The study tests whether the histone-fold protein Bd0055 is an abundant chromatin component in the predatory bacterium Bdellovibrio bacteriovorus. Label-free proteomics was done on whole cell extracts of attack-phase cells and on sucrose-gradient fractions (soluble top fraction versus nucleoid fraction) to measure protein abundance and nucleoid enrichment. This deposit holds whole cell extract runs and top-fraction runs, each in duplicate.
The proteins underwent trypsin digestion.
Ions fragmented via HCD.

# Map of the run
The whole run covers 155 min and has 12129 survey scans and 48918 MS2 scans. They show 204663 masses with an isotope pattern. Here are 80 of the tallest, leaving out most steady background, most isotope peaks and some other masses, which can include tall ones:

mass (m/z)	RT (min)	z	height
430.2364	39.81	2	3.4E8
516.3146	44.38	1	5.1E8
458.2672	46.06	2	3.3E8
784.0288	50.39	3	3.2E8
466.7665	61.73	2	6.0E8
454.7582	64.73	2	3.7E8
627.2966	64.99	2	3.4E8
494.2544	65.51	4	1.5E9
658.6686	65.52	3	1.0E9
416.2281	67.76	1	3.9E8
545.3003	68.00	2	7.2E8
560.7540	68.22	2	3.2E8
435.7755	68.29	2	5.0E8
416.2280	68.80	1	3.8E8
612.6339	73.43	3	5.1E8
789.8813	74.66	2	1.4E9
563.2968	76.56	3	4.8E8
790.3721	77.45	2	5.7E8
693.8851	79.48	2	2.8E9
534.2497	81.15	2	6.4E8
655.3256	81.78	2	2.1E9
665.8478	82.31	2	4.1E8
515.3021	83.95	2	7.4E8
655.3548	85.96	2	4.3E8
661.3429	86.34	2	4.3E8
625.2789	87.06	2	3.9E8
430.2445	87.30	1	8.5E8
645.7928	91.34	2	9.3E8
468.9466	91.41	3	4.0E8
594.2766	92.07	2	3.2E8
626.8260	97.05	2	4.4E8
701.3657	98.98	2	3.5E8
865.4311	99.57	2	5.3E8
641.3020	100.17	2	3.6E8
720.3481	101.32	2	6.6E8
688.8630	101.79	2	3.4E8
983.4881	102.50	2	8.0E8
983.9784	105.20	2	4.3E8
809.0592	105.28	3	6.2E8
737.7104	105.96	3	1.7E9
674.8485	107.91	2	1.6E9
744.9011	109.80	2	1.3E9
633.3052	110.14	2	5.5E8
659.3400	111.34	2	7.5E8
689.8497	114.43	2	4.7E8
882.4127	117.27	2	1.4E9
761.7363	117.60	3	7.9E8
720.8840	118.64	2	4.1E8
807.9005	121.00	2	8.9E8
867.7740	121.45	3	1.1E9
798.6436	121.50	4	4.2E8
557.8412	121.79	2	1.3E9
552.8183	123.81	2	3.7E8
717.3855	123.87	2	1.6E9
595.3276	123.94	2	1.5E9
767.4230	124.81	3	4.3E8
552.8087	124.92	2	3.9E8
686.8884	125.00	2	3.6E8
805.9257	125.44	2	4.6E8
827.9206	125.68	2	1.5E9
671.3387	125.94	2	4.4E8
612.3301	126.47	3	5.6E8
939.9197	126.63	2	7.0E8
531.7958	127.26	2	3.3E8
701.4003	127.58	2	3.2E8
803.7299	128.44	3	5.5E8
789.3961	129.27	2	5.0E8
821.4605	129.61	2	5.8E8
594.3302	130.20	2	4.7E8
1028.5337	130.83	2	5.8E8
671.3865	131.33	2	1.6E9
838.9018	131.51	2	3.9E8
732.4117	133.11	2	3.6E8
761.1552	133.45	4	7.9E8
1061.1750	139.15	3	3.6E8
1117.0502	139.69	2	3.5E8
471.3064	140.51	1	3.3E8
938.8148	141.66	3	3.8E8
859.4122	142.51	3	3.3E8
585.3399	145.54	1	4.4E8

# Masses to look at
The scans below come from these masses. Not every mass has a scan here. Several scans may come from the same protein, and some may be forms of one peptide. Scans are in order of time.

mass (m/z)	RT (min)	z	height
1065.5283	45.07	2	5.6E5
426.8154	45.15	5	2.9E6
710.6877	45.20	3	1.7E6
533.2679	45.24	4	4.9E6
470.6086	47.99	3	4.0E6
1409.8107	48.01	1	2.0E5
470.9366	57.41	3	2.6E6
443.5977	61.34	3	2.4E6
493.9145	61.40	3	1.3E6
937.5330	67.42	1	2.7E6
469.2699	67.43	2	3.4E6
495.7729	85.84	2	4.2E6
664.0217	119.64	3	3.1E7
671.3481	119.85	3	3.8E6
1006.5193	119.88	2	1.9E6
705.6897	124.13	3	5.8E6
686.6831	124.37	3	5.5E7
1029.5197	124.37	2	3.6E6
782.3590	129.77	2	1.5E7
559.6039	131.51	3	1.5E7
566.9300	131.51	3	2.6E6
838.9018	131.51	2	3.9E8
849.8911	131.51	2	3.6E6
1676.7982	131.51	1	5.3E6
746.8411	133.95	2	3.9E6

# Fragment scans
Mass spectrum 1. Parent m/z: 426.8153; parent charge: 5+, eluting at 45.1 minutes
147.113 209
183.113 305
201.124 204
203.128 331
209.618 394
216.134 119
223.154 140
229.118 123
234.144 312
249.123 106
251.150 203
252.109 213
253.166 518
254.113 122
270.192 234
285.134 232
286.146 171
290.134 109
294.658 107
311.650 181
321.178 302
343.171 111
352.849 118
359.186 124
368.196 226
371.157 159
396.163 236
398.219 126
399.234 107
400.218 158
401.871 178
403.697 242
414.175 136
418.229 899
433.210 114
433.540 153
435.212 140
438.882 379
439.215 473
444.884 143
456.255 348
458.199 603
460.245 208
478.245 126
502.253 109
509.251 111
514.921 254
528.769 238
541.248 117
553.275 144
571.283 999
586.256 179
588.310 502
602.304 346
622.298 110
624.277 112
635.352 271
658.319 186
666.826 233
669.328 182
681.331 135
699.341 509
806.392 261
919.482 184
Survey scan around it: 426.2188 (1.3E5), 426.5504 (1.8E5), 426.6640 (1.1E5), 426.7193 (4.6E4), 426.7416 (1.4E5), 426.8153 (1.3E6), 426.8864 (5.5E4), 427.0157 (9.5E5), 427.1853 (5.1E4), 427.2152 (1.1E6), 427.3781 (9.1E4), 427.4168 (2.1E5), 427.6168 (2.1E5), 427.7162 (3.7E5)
Candidate peptides:
* IREGDQVEFHLHNHPSSK [confident]
From: Copper-containing nitrite reductase (Bd2608, Q6MK08)
What each peak is: 147.113 = y(1), 201.124 = int. VE-CO, 209.618 = y(4) 2+, 216.134 = y(2)-H2O, 223.154 = int. HL-CO, 229.118 = int. VE, 234.144 = y(2), 251.150 = int. HL, 252.109 = int. HN, 253.166 = b(2)-NH3, 270.192 = b(2), 285.134 = int. FH, 286.146 = b(5) 2+, 321.178 = y(3), 343.171 = int. REG, 352.849 = y(9) 3+, 396.163 = int. EFH-H2O, 398.219 = int. FHL, 399.234 = b(3), 400.218 = y(4)-H2O, 401.871 = y(10) 3+, 403.697 = y(7) 2+, 414.175 = int. EFH, 418.229 = y(4), 444.884 = y(11) 3+, 456.255 = b(4), 458.199 = int. REGD, 460.245 = y(8) 2+, 502.253 = int. HLHN, 528.769 = y(9) 2+, 553.275 = b(5)-H2O, 571.283 = b(5), 602.304 = y(10) 2+, 658.319 = y(11)-NH3 2+, 666.826 = y(11) 2+, 669.328 = y(6), 681.331 = b(6)-H2O, 699.341 = b(6), 806.392 = y(7), 919.482 = y(8)

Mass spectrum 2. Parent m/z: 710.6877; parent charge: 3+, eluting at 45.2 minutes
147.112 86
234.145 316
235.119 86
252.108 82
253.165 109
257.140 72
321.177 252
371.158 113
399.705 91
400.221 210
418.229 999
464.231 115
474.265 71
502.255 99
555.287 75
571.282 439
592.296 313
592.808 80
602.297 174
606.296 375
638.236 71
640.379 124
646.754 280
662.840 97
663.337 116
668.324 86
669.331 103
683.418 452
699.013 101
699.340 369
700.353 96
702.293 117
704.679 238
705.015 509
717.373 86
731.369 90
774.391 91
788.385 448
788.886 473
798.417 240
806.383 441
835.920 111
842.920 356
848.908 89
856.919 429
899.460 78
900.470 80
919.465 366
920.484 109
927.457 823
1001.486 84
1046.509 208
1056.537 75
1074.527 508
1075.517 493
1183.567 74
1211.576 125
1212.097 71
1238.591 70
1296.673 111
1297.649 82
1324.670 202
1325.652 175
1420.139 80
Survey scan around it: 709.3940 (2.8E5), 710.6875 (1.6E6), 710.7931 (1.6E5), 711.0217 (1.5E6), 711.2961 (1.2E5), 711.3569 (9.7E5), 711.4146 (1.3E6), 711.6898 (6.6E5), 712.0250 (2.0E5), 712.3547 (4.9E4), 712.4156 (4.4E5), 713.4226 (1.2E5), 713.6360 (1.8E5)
Same neutral mass as scan 1, in a different charge state and at about the same time. The peaks in common include that scan's y(1), y(2), y(3), y(4), y(6), y(7), y(8) and y(10) 2+.
Candidate peptides:
* IREGDQVEFHLHNHPSSK [confident]
From: Copper-containing nitrite reductase (Bd2608, Q6MK08)
What each peak is: 147.112 = y(1), 234.145 = y(2), 235.119 = int. HP, 252.108 = int. HN, 253.165 = b(2)-NH3, 321.177 = y(3), 399.705 = b(7) 2+, 400.221 = y(4)-H2O, 418.229 = y(4), 464.231 = b(8) 2+, 502.255 = int. HLHN, 555.287 = y(5), 571.282 = b(5), 602.297 = y(10) 2+, 606.296 = b(10) 2+, 662.840 = b(11) 2+, 663.337 = b(11) 2+ isotope, 669.331 = y(6), 699.340 = b(6), 704.679 = precursor-H2O 3+, 705.015 = precursor-NH3 3+, 731.369 = b(12) 2+, 788.385 = b(13) 2+, 788.886 = b(13) 2+ isotope, 798.417 = b(7), 806.383 = y(7), 856.919 = b(14) 2+, 899.460 = a(8), 900.470 = a(8) isotope, 919.465 = y(8), 927.457 = b(8), 1056.537 = y(9), 1074.527 = b(9), 1211.576 = b(10), 1296.673 = a(11), 1324.670 = b(11)

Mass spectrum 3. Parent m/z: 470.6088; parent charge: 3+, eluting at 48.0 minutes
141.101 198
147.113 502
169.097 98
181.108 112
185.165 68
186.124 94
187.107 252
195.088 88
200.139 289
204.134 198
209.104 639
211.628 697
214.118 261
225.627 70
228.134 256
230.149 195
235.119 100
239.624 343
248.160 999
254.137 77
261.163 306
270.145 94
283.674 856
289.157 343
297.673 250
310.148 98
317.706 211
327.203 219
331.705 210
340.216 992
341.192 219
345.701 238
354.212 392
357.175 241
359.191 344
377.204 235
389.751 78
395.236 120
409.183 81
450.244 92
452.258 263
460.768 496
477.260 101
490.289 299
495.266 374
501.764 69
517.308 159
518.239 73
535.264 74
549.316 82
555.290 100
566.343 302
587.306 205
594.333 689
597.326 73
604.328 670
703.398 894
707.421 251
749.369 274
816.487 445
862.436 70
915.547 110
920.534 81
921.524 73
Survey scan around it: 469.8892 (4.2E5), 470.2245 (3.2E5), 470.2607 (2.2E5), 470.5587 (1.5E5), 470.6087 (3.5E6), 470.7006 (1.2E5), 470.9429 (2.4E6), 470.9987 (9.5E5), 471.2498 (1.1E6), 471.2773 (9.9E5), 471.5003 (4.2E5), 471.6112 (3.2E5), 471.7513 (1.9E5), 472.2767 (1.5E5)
Candidate peptides:
* HATK(cam)VIVNLETK [fairly confident]
From: Copper-containing nitrite reductase (Bd2608, Q6MK08)
What each peak is: 147.113 = y(1), 181.108 = a(2), 186.124 = int. VN-CO, 200.139 = int. NL-CO, 209.104 = b(2), 214.118 = int. VN, 228.134 = int. NL, 230.149 = y(2)-H2O, 239.624 = b(4)-NH3 2+, 248.160 = y(2), 289.157 = b(5)-NH3 2+, 297.673 = b(5) 2+, 310.148 = b(3), 327.203 = int. IVN, 345.701 = b(6)-NH3 2+, 354.212 = b(6) 2+, 357.175 = int. NLE, 359.191 = y(3)-H2O, 377.204 = y(3), 395.236 = b(7)-NH3 2+, 452.258 = b(8)-NH3 2+, 460.768 = b(8) 2+, 477.260 = b(4)-H2O, 490.289 = y(4), 495.266 = b(4), 517.308 = b(9) 2+, 566.343 = a(5), 587.306 = y(5)-NH3, 594.333 = b(5), 604.328 = y(5), 703.398 = y(6), 707.421 = b(6), 816.487 = y(7), 915.547 = y(8), 920.534 = b(8)

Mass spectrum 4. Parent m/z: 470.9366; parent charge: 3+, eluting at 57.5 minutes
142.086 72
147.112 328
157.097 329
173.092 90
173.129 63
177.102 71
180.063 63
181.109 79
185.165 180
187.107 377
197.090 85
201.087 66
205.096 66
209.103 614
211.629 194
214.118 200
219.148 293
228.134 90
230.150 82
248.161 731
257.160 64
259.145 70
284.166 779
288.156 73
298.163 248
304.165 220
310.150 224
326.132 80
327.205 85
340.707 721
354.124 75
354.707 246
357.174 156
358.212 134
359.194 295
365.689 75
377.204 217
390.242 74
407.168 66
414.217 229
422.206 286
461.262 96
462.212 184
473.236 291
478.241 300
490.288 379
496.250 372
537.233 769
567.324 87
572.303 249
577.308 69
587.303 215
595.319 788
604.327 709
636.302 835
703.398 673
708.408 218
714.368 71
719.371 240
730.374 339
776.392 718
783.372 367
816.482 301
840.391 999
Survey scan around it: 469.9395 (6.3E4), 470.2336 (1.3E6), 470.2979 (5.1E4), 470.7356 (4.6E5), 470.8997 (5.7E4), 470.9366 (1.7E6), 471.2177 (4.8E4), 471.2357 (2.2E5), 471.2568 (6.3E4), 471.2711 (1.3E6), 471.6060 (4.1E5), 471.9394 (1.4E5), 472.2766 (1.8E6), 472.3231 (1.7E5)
Against scan 3, this peptide measures about 0.98 Da heavier. Shared peaks include scan 3's b(3), y(1), y(2), y(3), y(4), y(5), y(6) and y(7). Moved by the same mass, divided by the ion's charge: that scan's b(4) to 496.250, b(5) to 595.319, b(5) 2+ to 298.163, b(6) to 708.408, b(6) 2+ to 354.707.
Candidate peptides:
* HATK(cm)VIVNLETK [leaning]
From: Copper-containing nitrite reductase (Bd2608, Q6MK08), if the peptide is right
What each peak is: 147.112 = y(1), 173.092 = int. AT, 181.109 = a(2), 209.103 = b(2), 214.118 = int. VN, 228.134 = int. NL, 230.150 = y(2)-H2O, 248.161 = y(2), 288.156 = int. TK(cm), 298.163 = b(5) 2+, 310.150 = b(3), 327.205 = int. IVN, 354.707 = b(6) 2+, 357.174 = int. NLE, 359.194 = y(3)-H2O, 377.204 = y(3), 461.262 = b(8) 2+, 478.241 = b(4)-H2O, 490.288 = y(4), 496.250 = b(4), 567.324 = a(5), 577.308 = b(5)-H2O, 587.303 = y(5)-NH3, 595.319 = b(5), 604.327 = y(5), 703.398 = y(6), 708.408 = b(6), 816.482 = y(7)

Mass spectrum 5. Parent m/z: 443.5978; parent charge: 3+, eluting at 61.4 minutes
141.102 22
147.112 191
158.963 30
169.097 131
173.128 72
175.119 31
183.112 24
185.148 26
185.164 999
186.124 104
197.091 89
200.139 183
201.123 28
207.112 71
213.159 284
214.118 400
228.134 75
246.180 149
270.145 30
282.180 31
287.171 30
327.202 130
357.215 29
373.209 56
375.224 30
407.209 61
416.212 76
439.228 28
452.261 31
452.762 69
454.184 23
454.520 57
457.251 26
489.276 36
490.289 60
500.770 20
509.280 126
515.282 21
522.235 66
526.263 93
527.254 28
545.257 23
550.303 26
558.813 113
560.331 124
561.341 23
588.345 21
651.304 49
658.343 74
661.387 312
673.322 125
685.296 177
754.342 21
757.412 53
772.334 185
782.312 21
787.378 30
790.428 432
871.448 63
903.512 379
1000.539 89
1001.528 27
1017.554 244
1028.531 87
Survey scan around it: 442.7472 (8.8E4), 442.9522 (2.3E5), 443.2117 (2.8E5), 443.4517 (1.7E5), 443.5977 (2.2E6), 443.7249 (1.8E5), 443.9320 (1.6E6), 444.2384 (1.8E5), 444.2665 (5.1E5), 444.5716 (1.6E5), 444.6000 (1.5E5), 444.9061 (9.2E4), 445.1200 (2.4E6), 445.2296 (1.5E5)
Candidate peptides:
* VIVNLETK(cam)EVK [leaning]
From: Copper-containing nitrite reductase (Bd2608, Q6MK08), if the peptide is right
What each peak is: 147.112 = y(1), 185.164 = a(2), 186.124 = int. VN-CO, 200.139 = int. NL-CO, 213.159 = b(2), 214.118 = int. VN, 228.134 = int. NL, 246.180 = y(2), 287.171 = int. TK(cam), 327.202 = int. IVN, 357.215 = y(3)-H2O, 375.224 = y(3), 416.212 = int. ETK(cam), 452.261 = y(7) 2+, 500.770 = y(8)-NH3 2+, 509.280 = y(8) 2+, 515.282 = int. TK(cam)EV, 545.257 = int. ETK(cam)E, 550.303 = y(9)-NH3 2+, 558.813 = y(9) 2+, 661.387 = y(5), 790.428 = y(6), 903.512 = y(7), 1017.554 = y(8)

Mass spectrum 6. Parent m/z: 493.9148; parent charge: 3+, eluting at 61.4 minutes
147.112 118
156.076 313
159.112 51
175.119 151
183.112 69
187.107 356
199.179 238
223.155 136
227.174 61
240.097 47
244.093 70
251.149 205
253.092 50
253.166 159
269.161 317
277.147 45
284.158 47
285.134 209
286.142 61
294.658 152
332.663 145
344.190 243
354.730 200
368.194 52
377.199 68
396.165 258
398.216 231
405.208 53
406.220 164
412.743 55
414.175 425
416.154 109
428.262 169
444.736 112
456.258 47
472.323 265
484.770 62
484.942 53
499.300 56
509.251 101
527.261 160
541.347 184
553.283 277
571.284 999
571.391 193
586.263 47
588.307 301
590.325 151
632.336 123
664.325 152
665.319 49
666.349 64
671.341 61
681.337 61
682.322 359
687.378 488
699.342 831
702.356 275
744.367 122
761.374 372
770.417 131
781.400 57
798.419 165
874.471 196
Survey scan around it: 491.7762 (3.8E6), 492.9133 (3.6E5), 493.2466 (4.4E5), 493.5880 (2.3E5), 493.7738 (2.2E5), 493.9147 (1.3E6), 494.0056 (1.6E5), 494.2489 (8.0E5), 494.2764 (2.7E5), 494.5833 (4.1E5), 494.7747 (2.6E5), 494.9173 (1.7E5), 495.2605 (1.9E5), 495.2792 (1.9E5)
Compared with scan 1, this peptide measures about 650.32 Da lighter. Recurring here: that scan's b(4), b(5), b(5) 2+ and b(6). Moved by the same mass, divided by the ion's charge: that scan's y(7) to 156.076 (y(1) here), y(8) to 269.161 (y(2) here), y(10) 2+ to 277.147 (y(4) 2+ here).
Candidate peptides:
* IREGDQVEFHLH [confident]
From: Copper-containing nitrite reductase (Bd2608, Q6MK08)
What each peak is: 156.076 = y(1), 251.149 = y(2)-H2O, 253.166 = b(2)-NH3, 269.161 = y(2), 277.147 = y(4) 2+, 286.142 = b(5) 2+, 332.663 = y(5)-H2O 2+, 396.165 = int. EFH-H2O, 398.216 = int. FHL, 406.220 = y(3), 414.175 = int. EFH, 428.262 = a(4), 456.258 = b(4), 527.261 = int. EFHL, 553.283 = y(4), 571.284 = b(5), 664.325 = y(5)-H2O, 681.337 = b(6)-H2O, 682.322 = y(5), 699.342 = b(6), 770.417 = a(7), 781.400 = y(6), 798.419 = b(7)

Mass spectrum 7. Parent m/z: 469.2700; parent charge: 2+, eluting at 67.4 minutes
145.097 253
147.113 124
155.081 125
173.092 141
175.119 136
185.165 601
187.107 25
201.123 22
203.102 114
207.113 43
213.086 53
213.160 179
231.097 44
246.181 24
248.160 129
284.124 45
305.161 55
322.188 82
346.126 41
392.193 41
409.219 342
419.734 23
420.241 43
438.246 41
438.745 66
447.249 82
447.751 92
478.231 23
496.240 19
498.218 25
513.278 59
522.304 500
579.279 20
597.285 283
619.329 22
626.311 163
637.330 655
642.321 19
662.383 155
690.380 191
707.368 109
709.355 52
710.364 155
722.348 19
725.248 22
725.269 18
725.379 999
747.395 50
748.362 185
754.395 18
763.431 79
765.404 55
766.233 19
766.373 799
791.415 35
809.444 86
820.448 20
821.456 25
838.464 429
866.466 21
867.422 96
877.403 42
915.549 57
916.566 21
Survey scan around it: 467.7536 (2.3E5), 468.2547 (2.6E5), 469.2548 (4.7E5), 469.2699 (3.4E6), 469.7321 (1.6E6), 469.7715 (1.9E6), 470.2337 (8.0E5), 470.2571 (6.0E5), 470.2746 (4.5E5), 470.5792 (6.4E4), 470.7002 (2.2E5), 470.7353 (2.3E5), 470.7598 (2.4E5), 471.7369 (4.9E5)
Candidate peptides:
* VIVNLETK plus a sodium ion in place of a proton (+21.982 Da), site not determined [fairly confident]
From: Copper-containing nitrite reductase (Bd2608, Q6MK08)
What each peak is: 147.113 = y(1), 185.165 = a(2), 213.160 = b(2), 248.160 = y(2), 419.734 = y(7) 2+, 626.311 = y(5), 662.383 = a(6), 690.380 = b(6), 707.368 = y(6)-H2O, 725.379 = y(6), 820.448 = y(7)-H2O, 838.464 = y(7)

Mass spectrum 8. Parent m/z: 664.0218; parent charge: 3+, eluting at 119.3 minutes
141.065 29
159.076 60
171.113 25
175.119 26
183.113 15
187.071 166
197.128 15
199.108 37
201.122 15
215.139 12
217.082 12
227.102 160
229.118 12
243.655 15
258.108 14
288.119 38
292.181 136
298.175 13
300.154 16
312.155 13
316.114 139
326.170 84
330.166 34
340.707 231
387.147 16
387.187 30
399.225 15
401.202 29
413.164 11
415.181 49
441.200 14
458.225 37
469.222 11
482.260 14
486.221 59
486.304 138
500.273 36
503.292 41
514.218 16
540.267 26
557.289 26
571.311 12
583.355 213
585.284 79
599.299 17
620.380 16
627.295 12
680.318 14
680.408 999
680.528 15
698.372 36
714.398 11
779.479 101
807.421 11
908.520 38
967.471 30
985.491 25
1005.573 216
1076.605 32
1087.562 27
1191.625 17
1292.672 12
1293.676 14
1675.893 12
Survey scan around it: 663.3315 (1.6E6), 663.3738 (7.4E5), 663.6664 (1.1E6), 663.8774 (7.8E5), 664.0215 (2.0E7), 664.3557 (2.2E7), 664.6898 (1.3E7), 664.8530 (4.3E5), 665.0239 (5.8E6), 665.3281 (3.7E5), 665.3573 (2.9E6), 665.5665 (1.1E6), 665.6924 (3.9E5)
Candidate peptides:
* GEEVAVLTDAPEVPPPITR [confident]
From: Copper-containing nitrite reductase (Bd2608, Q6MK08)
What each peak is: 159.076 = a(2), 171.113 = int. VA, 175.119 = y(1), 187.071 = b(2), 197.128 = int. VP, 199.108 = int. PE-CO, 201.122 = int. EV-CO, 215.139 = int. LT, 217.082 = int. TD, 227.102 = int. PE, 229.118 = int. EV, 243.655 = y(4) 2+, 288.119 = a(3), 292.181 = y(5) 2+, 300.154 = int. EVA, 312.155 = int. LTD-H2O, 316.114 = b(3), 326.170 = int. PEV, 330.166 = int. LTD, 340.707 = y(6) 2+, 387.187 = a(4), 399.225 = int. EVAV, 401.202 = int. LTDA, 413.164 = int. DAPE, 415.181 = b(4), 458.225 = a(5), 486.221 = b(5), 486.304 = y(4), 503.292 = y(9) 2+, 557.289 = a(6), 583.355 = y(5), 585.284 = b(6), 680.408 = y(6), 698.372 = b(7), 779.479 = y(7), 908.520 = y(8), 967.471 = b(10)-H2O, 985.491 = b(10), 1005.573 = y(9), 1076.605 = y(10), 1191.625 = y(11), 1292.672 = y(12), 1293.676 = y(12) isotope

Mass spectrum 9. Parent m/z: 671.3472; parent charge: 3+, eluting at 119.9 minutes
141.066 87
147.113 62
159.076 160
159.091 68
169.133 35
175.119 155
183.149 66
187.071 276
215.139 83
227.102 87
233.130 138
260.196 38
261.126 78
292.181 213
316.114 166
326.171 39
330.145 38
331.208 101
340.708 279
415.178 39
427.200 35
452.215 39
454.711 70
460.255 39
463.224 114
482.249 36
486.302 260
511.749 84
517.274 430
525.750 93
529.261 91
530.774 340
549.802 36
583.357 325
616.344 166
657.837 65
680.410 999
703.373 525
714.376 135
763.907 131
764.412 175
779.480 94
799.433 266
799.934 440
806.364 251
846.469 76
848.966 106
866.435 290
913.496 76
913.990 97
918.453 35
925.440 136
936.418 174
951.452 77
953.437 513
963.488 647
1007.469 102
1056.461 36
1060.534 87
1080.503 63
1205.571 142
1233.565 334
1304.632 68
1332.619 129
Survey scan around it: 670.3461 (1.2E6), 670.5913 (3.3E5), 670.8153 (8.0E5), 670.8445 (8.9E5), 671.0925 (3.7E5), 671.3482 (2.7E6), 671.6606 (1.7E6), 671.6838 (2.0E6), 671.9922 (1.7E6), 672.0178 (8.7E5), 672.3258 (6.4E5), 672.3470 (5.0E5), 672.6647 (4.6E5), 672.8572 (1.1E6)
Compared with scan 8, the neutral mass is about 21.98 Da heavier. The peaks in common include that scan's b(4), y(1), y(4), y(5), y(5) 2+, y(6), y(6) 2+ and y(7). Moved by the same mass: that scan's b(10) to 1007.469.
Candidate peptides:
* GEEVAVLTDAPEVPPPITR plus a sodium ion in place of a proton (+21.982 Da), site not determined [fairly confident]
From: Copper-containing nitrite reductase (Bd2608, Q6MK08)
What each peak is: 159.076 = a(2), 175.119 = y(1), 187.071 = b(2), 215.139 = int. LT, 227.102 = int. PE, 292.181 = y(5) 2+, 316.114 = b(3), 326.171 = int. PEV, 340.708 = y(6) 2+, 415.178 = b(4), 486.302 = y(4), 583.357 = y(5), 657.837 = y(12) 2+, 680.410 = y(6), 714.376 = y(13) 2+, 763.907 = y(14) 2+, 764.412 = y(14) 2+ isotope, 779.480 = y(7), 799.433 = b(8), 848.966 = y(16) 2+, 913.496 = y(17) 2+, 913.990 = y(17) 2+ isotope, 936.418 = b(9), 1007.469 = b(10), 1205.571 = a(12), 1233.565 = b(12), 1304.632 = a(13), 1332.619 = b(13)

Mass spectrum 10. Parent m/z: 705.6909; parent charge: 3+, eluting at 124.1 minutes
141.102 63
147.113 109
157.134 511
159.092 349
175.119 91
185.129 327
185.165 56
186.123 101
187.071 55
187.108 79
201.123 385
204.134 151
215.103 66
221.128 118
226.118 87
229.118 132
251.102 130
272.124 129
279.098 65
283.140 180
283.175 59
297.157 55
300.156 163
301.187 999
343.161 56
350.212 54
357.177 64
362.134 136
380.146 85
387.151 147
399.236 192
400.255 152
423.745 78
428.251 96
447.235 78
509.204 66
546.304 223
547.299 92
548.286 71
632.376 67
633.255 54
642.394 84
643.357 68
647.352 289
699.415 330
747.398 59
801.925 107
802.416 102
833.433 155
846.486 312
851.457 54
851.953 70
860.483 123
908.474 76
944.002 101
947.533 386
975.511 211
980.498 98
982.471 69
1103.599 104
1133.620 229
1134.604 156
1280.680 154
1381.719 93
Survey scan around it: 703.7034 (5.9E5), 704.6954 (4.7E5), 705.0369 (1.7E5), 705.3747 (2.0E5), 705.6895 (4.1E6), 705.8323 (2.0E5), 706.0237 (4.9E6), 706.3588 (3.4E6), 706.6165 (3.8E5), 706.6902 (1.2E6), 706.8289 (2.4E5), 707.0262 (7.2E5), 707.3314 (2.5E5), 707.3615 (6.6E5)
Candidate peptides:
* LADGVDYTFWTFGGK(cam)VPGK [leaning]
From: Copper-containing nitrite reductase (Bd2608, Q6MK08), if the peptide is right
What each peak is: 147.113 = y(1), 157.134 = a(2), 159.092 = immonium W, 185.129 = b(2), 186.123 = y(2)-H2O, 187.071 = int. AD, 187.108 = y(2)-NH3, 204.134 = y(2), 215.103 = int. VD, 251.102 = int. DY-CO, 272.124 = int. DGV, 279.098 = int. DY, 283.175 = y(3)-H2O, 300.156 = b(3), 301.187 = y(3), 343.161 = int. ADGV, 350.212 = y(7) 2+, 357.177 = b(4), 362.134 = int. DYT-H2O, 380.146 = int. DYT, 387.151 = int. DGVD, 399.236 = int. GGK(cam)V, 400.255 = y(4), 423.745 = y(8) 2+, 447.235 = int. FGGK(cam), 642.394 = y(6), 699.415 = y(7), 846.486 = y(8), 947.533 = y(9), 1133.620 = y(10), 1280.680 = y(11), 1381.719 = y(12)

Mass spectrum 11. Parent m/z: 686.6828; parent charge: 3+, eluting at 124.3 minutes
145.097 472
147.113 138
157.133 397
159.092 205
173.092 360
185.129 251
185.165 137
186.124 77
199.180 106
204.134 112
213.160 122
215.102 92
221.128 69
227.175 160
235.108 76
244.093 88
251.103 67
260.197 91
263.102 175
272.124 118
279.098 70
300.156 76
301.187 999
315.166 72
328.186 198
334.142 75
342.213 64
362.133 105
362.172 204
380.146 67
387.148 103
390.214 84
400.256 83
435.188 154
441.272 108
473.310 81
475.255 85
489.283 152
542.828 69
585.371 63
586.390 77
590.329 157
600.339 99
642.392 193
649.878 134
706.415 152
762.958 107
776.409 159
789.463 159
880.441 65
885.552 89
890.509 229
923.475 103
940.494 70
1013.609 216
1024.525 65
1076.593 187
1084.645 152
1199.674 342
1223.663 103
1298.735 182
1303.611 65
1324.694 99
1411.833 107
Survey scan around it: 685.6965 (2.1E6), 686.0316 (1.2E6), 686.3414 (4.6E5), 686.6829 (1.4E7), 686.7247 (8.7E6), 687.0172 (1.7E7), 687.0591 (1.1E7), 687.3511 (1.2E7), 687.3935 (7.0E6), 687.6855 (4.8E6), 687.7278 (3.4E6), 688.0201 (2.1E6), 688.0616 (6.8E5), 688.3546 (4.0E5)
Candidate peptides:
* LADGVDYTFWTFGGKVPGK [confident]
From: Copper-containing nitrite reductase (Bd2608, Q6MK08)
What each peak is: 147.113 = y(1), 157.133 = a(2), 159.092 = immonium W, 185.129 = b(2), 186.124 = y(2)-H2O, 204.134 = y(2), 244.093 = int. ADG, 272.124 = int. DGV, 300.156 = b(3), 301.187 = y(3), 342.213 = int. GGKV, 362.133 = int. DYT-H2O, 380.146 = int. DYT, 387.148 = int. DGVD, 390.214 = int. FGGK, 400.256 = y(4), 435.188 = int. GVDY, 585.371 = y(6), 642.392 = y(7), 789.463 = y(8), 890.509 = y(9), 1076.593 = y(10), 1223.663 = y(11), 1324.694 = y(12)

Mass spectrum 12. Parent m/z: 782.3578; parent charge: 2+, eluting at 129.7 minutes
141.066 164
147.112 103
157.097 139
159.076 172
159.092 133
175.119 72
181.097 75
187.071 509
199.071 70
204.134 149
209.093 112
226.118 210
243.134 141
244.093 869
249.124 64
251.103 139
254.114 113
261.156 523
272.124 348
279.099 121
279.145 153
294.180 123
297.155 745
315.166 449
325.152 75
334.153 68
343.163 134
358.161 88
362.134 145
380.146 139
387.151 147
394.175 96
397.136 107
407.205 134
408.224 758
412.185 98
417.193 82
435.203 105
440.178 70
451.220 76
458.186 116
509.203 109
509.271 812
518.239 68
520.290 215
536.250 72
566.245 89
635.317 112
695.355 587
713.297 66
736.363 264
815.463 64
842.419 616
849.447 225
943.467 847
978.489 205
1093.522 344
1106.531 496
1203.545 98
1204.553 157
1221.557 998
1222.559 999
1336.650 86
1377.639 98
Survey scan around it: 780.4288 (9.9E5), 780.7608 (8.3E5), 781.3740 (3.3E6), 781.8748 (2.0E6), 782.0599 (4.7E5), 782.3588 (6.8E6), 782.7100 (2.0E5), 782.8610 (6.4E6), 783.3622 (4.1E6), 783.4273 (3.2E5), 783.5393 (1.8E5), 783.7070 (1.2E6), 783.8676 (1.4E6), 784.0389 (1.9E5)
Candidate peptides:
* ADGVDYTFWTFGGK [confident]
From: Copper-containing nitrite reductase (Bd2608, Q6MK08)
What each peak is: 147.112 = y(1), 157.097 = int. GV, 159.076 = a(2), 159.092 = immonium W, 187.071 = b(2), 204.134 = y(2), 244.093 = b(3), 249.124 = int. TF, 251.103 = int. DY-CO, 261.156 = y(3), 272.124 = int. DGV, 279.099 = int. DY, 315.166 = a(4), 325.152 = b(4)-H2O, 334.153 = int. FW, 343.163 = b(4), 362.134 = int. DYT-H2O, 380.146 = int. DYT, 387.151 = int. DGVD, 394.175 = int. YTF-H2O, 408.224 = y(4), 412.185 = int. YTF, 417.193 = int. TFW-H2O, 435.203 = int. TFW, 440.178 = b(5)-H2O, 458.186 = b(5), 509.271 = y(5), 536.250 = int. TFWT, 695.355 = y(6), 842.419 = y(7), 943.467 = y(8), 1106.531 = y(9), 1203.545 = y(10)-H2O, 1221.557 = y(10), 1222.559 = y(10) isotope, 1377.639 = y(12)

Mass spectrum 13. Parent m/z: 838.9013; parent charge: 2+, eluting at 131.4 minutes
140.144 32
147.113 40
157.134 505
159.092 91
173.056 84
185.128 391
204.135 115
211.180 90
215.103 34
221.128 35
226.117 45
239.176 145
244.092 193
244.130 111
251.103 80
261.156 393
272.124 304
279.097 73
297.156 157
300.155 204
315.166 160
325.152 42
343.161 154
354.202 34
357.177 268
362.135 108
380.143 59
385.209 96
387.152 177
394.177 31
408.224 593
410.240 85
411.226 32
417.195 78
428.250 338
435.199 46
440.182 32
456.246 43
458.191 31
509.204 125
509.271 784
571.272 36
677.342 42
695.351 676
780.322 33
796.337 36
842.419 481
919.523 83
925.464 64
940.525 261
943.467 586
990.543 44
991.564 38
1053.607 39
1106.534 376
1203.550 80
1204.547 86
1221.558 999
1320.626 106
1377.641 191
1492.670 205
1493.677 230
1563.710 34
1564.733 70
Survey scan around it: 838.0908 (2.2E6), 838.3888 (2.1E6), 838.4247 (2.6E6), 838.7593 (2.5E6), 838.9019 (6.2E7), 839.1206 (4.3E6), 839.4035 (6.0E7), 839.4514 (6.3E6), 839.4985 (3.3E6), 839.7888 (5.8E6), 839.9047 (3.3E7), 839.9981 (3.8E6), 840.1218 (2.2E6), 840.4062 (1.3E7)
Relative to scan 12, the neutral mass is about 113.09 Da heavier. The peaks in common include scan 12's y(4), y(5), y(6), y(7), y(8), y(9), y(10) and y(12). Moved by the same mass: that scan's b(2) to 300.155 (b(3) here), b(3) to 357.177 (b(4) here), b(4) to 456.246 (b(5) here), b(5) to 571.272 (b(6) here).
Candidate peptides:
* LADGVDYTFWTFGGK [confident]
From: Copper-containing nitrite reductase (Bd2608, Q6MK08)
What each peak is: 147.113 = y(1), 157.134 = a(2), 159.092 = immonium W, 173.056 = int. DG, 185.128 = b(2), 204.135 = y(2), 215.103 = int. VD, 244.092 = int. ADG, 244.130 = y(3)-NH3, 251.103 = int. DY-CO, 261.156 = y(3), 272.124 = int. DGV, 279.097 = int. DY, 300.155 = b(3), 343.161 = int. ADGV, 357.177 = b(4), 362.135 = int. DYT-H2O, 380.143 = int. DYT, 387.152 = int. DGVD, 408.224 = y(4), 417.195 = int. TFW-H2O, 428.250 = a(5), 435.199 = int. TFW, 456.246 = b(5), 509.271 = y(5), 571.272 = b(6), 677.342 = y(6)-H2O, 695.351 = y(6), 842.419 = y(7), 925.464 = y(8)-H2O, 943.467 = y(8), 1106.534 = y(9), 1203.550 = y(10)-H2O, 1204.547 = y(10)-H2O isotope, 1221.558 = y(10), 1320.626 = y(11), 1377.641 = y(12), 1492.670 = y(13), 1493.677 = y(13) isotope, 1563.710 = y(14)

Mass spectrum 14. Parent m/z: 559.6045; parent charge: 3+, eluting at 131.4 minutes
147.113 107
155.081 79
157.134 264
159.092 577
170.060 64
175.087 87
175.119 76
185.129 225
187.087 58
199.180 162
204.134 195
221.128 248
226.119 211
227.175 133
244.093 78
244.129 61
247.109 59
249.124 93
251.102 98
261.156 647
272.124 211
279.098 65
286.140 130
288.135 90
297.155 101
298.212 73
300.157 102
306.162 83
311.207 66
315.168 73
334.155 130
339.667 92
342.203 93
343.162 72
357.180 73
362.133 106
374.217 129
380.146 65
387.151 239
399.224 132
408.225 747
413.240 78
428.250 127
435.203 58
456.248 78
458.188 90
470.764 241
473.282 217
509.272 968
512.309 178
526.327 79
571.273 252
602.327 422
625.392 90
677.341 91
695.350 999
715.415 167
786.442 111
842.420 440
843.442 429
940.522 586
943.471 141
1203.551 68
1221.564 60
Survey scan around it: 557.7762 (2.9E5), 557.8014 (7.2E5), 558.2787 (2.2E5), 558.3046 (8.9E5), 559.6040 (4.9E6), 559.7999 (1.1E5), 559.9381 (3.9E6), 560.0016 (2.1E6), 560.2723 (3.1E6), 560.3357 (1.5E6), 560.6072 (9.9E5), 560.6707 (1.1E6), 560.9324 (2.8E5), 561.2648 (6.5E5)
The same neutral mass as scan 13, in a different charge state and at about the same time. Recurring here: that scan's y(2), y(3), y(4), y(5), y(6), y(7), y(8) and y(10).
Candidate peptides:
* LADGVDYTFWTFGGK [confident]
From: Copper-containing nitrite reductase (Bd2608, Q6MK08)
What each peak is: 147.113 = y(1), 157.134 = a(2), 159.092 = immonium W, 185.129 = b(2), 204.134 = y(2), 221.128 = int. TF-CO, 244.093 = int. ADG, 244.129 = y(3)-NH3, 249.124 = int. TF, 251.102 = int. DY-CO, 261.156 = y(3), 272.124 = int. DGV, 279.098 = int. DY, 288.135 = int. WT, 300.157 = b(3), 306.162 = int. FW-CO, 334.155 = int. FW, 339.667 = y(6)-NH3 2+, 343.162 = int. ADGV, 357.180 = b(4), 362.133 = int. DYT-H2O, 380.146 = int. DYT, 387.151 = int. DGVD, 408.225 = y(4), 428.250 = a(5), 435.203 = int. TFW, 456.248 = b(5), 509.272 = y(5), 571.273 = b(6), 677.341 = y(6)-H2O, 695.350 = y(6), 842.420 = y(7), 943.471 = y(8), 1203.551 = y(10)-H2O, 1221.564 = y(10)

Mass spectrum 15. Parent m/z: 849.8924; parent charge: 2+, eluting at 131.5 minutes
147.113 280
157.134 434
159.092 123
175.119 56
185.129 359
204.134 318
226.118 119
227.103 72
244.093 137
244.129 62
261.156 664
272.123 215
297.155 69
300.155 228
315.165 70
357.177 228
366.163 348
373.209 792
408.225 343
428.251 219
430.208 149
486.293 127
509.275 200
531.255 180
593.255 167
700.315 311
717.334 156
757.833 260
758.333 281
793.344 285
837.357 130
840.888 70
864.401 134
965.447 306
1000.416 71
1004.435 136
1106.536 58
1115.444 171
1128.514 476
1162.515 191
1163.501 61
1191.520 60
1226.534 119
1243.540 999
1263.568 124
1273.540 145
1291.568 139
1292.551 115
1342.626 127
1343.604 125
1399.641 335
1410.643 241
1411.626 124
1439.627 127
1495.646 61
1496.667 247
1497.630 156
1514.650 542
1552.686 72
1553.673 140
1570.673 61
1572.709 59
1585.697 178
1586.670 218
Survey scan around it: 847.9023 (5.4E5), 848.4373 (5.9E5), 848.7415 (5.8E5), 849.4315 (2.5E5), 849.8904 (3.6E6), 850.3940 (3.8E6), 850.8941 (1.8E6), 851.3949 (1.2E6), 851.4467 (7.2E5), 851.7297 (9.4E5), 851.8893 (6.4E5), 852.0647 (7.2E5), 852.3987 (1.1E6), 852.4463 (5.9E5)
Against scan 14, the neutral mass is about 21.98 Da heavier. Shared peaks include scan 14's b(2), b(3), b(4), y(1), y(2), y(3), y(4) and y(5). Shifted by that mass: that scan's b(6) to 593.255, y(10) to 1243.540.
Candidate peptides:
* LADGVDYTFWTFGGK with a sodium ion in place of a proton (+21.982 Da) (unlocalised) [fairly confident]
From: Copper-containing nitrite reductase (Bd2608, Q6MK08)
What each peak is: 147.113 = y(1), 157.134 = a(2), 159.092 = immonium W, 185.129 = b(2), 204.134 = y(2), 244.093 = int. ADG, 244.129 = y(3)-NH3, 261.156 = y(3), 272.123 = int. DGV, 300.155 = b(3), 357.177 = b(4), 408.225 = y(4), 509.275 = y(5), 593.255 = b(6), 700.315 = y(12) 2+, 757.833 = y(13) 2+, 758.333 = y(13) 2+ isotope, 793.344 = y(14) 2+, 840.888 = precursor-H2O 2+, 1004.435 = b(9), 1106.536 = y(9), 1243.540 = y(10), 1263.568 = a(11), 1273.540 = b(11)-H2O, 1291.568 = b(11), 1342.626 = y(11), 1399.641 = y(12), 1495.646 = b(13), 1496.667 = y(13)-H2O, 1497.630 = y(13)-NH3, 1514.650 = y(13), 1552.686 = b(14), 1585.697 = y(14)

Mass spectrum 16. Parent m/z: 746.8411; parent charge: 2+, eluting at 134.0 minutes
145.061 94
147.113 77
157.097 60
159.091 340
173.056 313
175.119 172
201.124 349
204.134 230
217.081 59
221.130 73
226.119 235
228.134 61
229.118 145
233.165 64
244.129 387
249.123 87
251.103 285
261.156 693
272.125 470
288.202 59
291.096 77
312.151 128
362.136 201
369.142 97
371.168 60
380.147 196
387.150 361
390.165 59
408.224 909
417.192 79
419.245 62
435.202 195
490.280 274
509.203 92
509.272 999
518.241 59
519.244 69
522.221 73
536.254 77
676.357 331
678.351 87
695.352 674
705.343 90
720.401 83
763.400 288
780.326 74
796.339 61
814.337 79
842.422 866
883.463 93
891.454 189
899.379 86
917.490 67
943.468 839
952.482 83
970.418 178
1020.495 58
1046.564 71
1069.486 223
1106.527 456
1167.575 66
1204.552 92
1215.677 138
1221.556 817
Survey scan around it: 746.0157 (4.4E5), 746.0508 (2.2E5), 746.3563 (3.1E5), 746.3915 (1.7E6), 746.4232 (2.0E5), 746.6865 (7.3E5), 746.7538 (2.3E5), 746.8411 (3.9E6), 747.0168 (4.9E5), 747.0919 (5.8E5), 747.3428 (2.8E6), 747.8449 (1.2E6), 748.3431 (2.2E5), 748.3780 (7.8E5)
Relative to scan 12, this peptide measures about 71.03 Da lighter. Recurring here: that scan's y(3), y(4), y(5), y(6), y(7), y(8), y(9) and y(10). Shifted by that mass: scan 12's b(3) to 173.056 (b(2) here), b(4) to 272.125 (b(3) here), b(5) to 387.150 (b(4) here).
Candidate peptides:
* DGVDYTFWTFGGK [confident]
From: Copper-containing nitrite reductase (Bd2608, Q6MK08)
What each peak is: 145.061 = a(2), 147.113 = y(1), 157.097 = int. GV, 159.091 = immonium W, 173.056 = b(2), 204.134 = y(2), 221.130 = int. TF-CO, 244.129 = a(3), 249.123 = int. TF, 261.156 = y(3), 272.125 = b(3), 362.136 = int. DYT-H2O, 369.142 = b(4)-H2O, 380.147 = int. DYT, 387.150 = b(4), 408.224 = y(4), 417.192 = int. TFW-H2O, 435.202 = int. TFW, 509.272 = y(5), 536.254 = int. TFWT, 695.352 = y(6), 780.326 = b(7)-H2O, 842.422 = y(7), 943.468 = y(8), 1106.527 = y(9), 1221.556 = y(10)

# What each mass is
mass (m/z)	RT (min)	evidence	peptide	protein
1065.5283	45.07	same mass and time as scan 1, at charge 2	IREGDQVEFHLHNHPSSK	Copper-containing nitrite reductase (Q6MK08)
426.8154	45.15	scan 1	IREGDQVEFHLHNHPSSK	Copper-containing nitrite reductase (Q6MK08)
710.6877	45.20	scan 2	IREGDQVEFHLHNHPSSK	Copper-containing nitrite reductase (Q6MK08)
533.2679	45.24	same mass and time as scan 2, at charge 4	IREGDQVEFHLHNHPSSK	Copper-containing nitrite reductase (Q6MK08)
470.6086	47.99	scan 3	HATK(cam)VIVNLETK	Copper-containing nitrite reductase (Q6MK08)
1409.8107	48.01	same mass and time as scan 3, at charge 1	HATK(cam)VIVNLETK	Copper-containing nitrite reductase (Q6MK08)
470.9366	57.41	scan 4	HATK(cm)VIVNLETK (uncertain)	Copper-containing nitrite reductase (Q6MK08), if the peptide is right
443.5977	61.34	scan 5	VIVNLETK(cam)EVK (uncertain)	Copper-containing nitrite reductase (Q6MK08), if the peptide is right
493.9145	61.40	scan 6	IREGDQVEFHLH	Copper-containing nitrite reductase (Q6MK08)
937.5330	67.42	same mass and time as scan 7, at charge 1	VIVNLETK, carrying a sodium ion in place of a proton (+21.982 Da) at an undetermined site	Copper-containing nitrite reductase (Q6MK08)
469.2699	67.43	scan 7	VIVNLETK plus a sodium ion in place of a proton (+21.982 Da), site not determined	Copper-containing nitrite reductase (Q6MK08)
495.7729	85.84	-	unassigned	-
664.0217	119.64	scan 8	GEEVAVLTDAPEVPPPITR	Copper-containing nitrite reductase (Q6MK08)
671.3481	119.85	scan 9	GEEVAVLTDAPEVPPPITR with a sodium ion in place of a proton (+21.982 Da); the site is not settled	Copper-containing nitrite reductase (Q6MK08)
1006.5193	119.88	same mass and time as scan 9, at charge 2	GEEVAVLTDAPEVPPPITR with a sodium ion in place of a proton (+21.982 Da) (unlocalised)	Copper-containing nitrite reductase (Q6MK08)
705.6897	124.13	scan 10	LADGVDYTFWTFGGK(cam)VPGK (uncertain)	Copper-containing nitrite reductase (Q6MK08), if the peptide is right
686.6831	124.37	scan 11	LADGVDYTFWTFGGKVPGK	Copper-containing nitrite reductase (Q6MK08)
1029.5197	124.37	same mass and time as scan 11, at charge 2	LADGVDYTFWTFGGKVPGK	Copper-containing nitrite reductase (Q6MK08)
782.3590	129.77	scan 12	ADGVDYTFWTFGGK	Copper-containing nitrite reductase (Q6MK08)
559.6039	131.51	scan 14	LADGVDYTFWTFGGK	Copper-containing nitrite reductase (Q6MK08)
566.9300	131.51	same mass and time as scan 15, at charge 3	LADGVDYTFWTFGGK and a sodium ion in place of a proton (+21.982 Da), position not fixed by the fragments	Copper-containing nitrite reductase (Q6MK08)
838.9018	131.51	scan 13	LADGVDYTFWTFGGK	Copper-containing nitrite reductase (Q6MK08)
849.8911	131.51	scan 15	LADGVDYTFWTFGGK with a sodium ion in place of a proton (+21.982 Da); the site is not settled	Copper-containing nitrite reductase (Q6MK08)
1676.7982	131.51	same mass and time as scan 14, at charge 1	LADGVDYTFWTFGGK	Copper-containing nitrite reductase (Q6MK08)
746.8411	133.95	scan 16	DGVDYTFWTFGGK	Copper-containing nitrite reductase (Q6MK08)

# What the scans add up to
- Scans 1, 2, 3, 6, 7, 8, 9, 11, 12, 13, 14, 15 and 16: 9 peptides of Copper-containing nitrite reductase (Bd2608, Q6MK08). These scans cover residues 30-48, 50-61, 67-85 and 89-106 of its 471 residues. Scans 4, 5 and 10 may belong here too.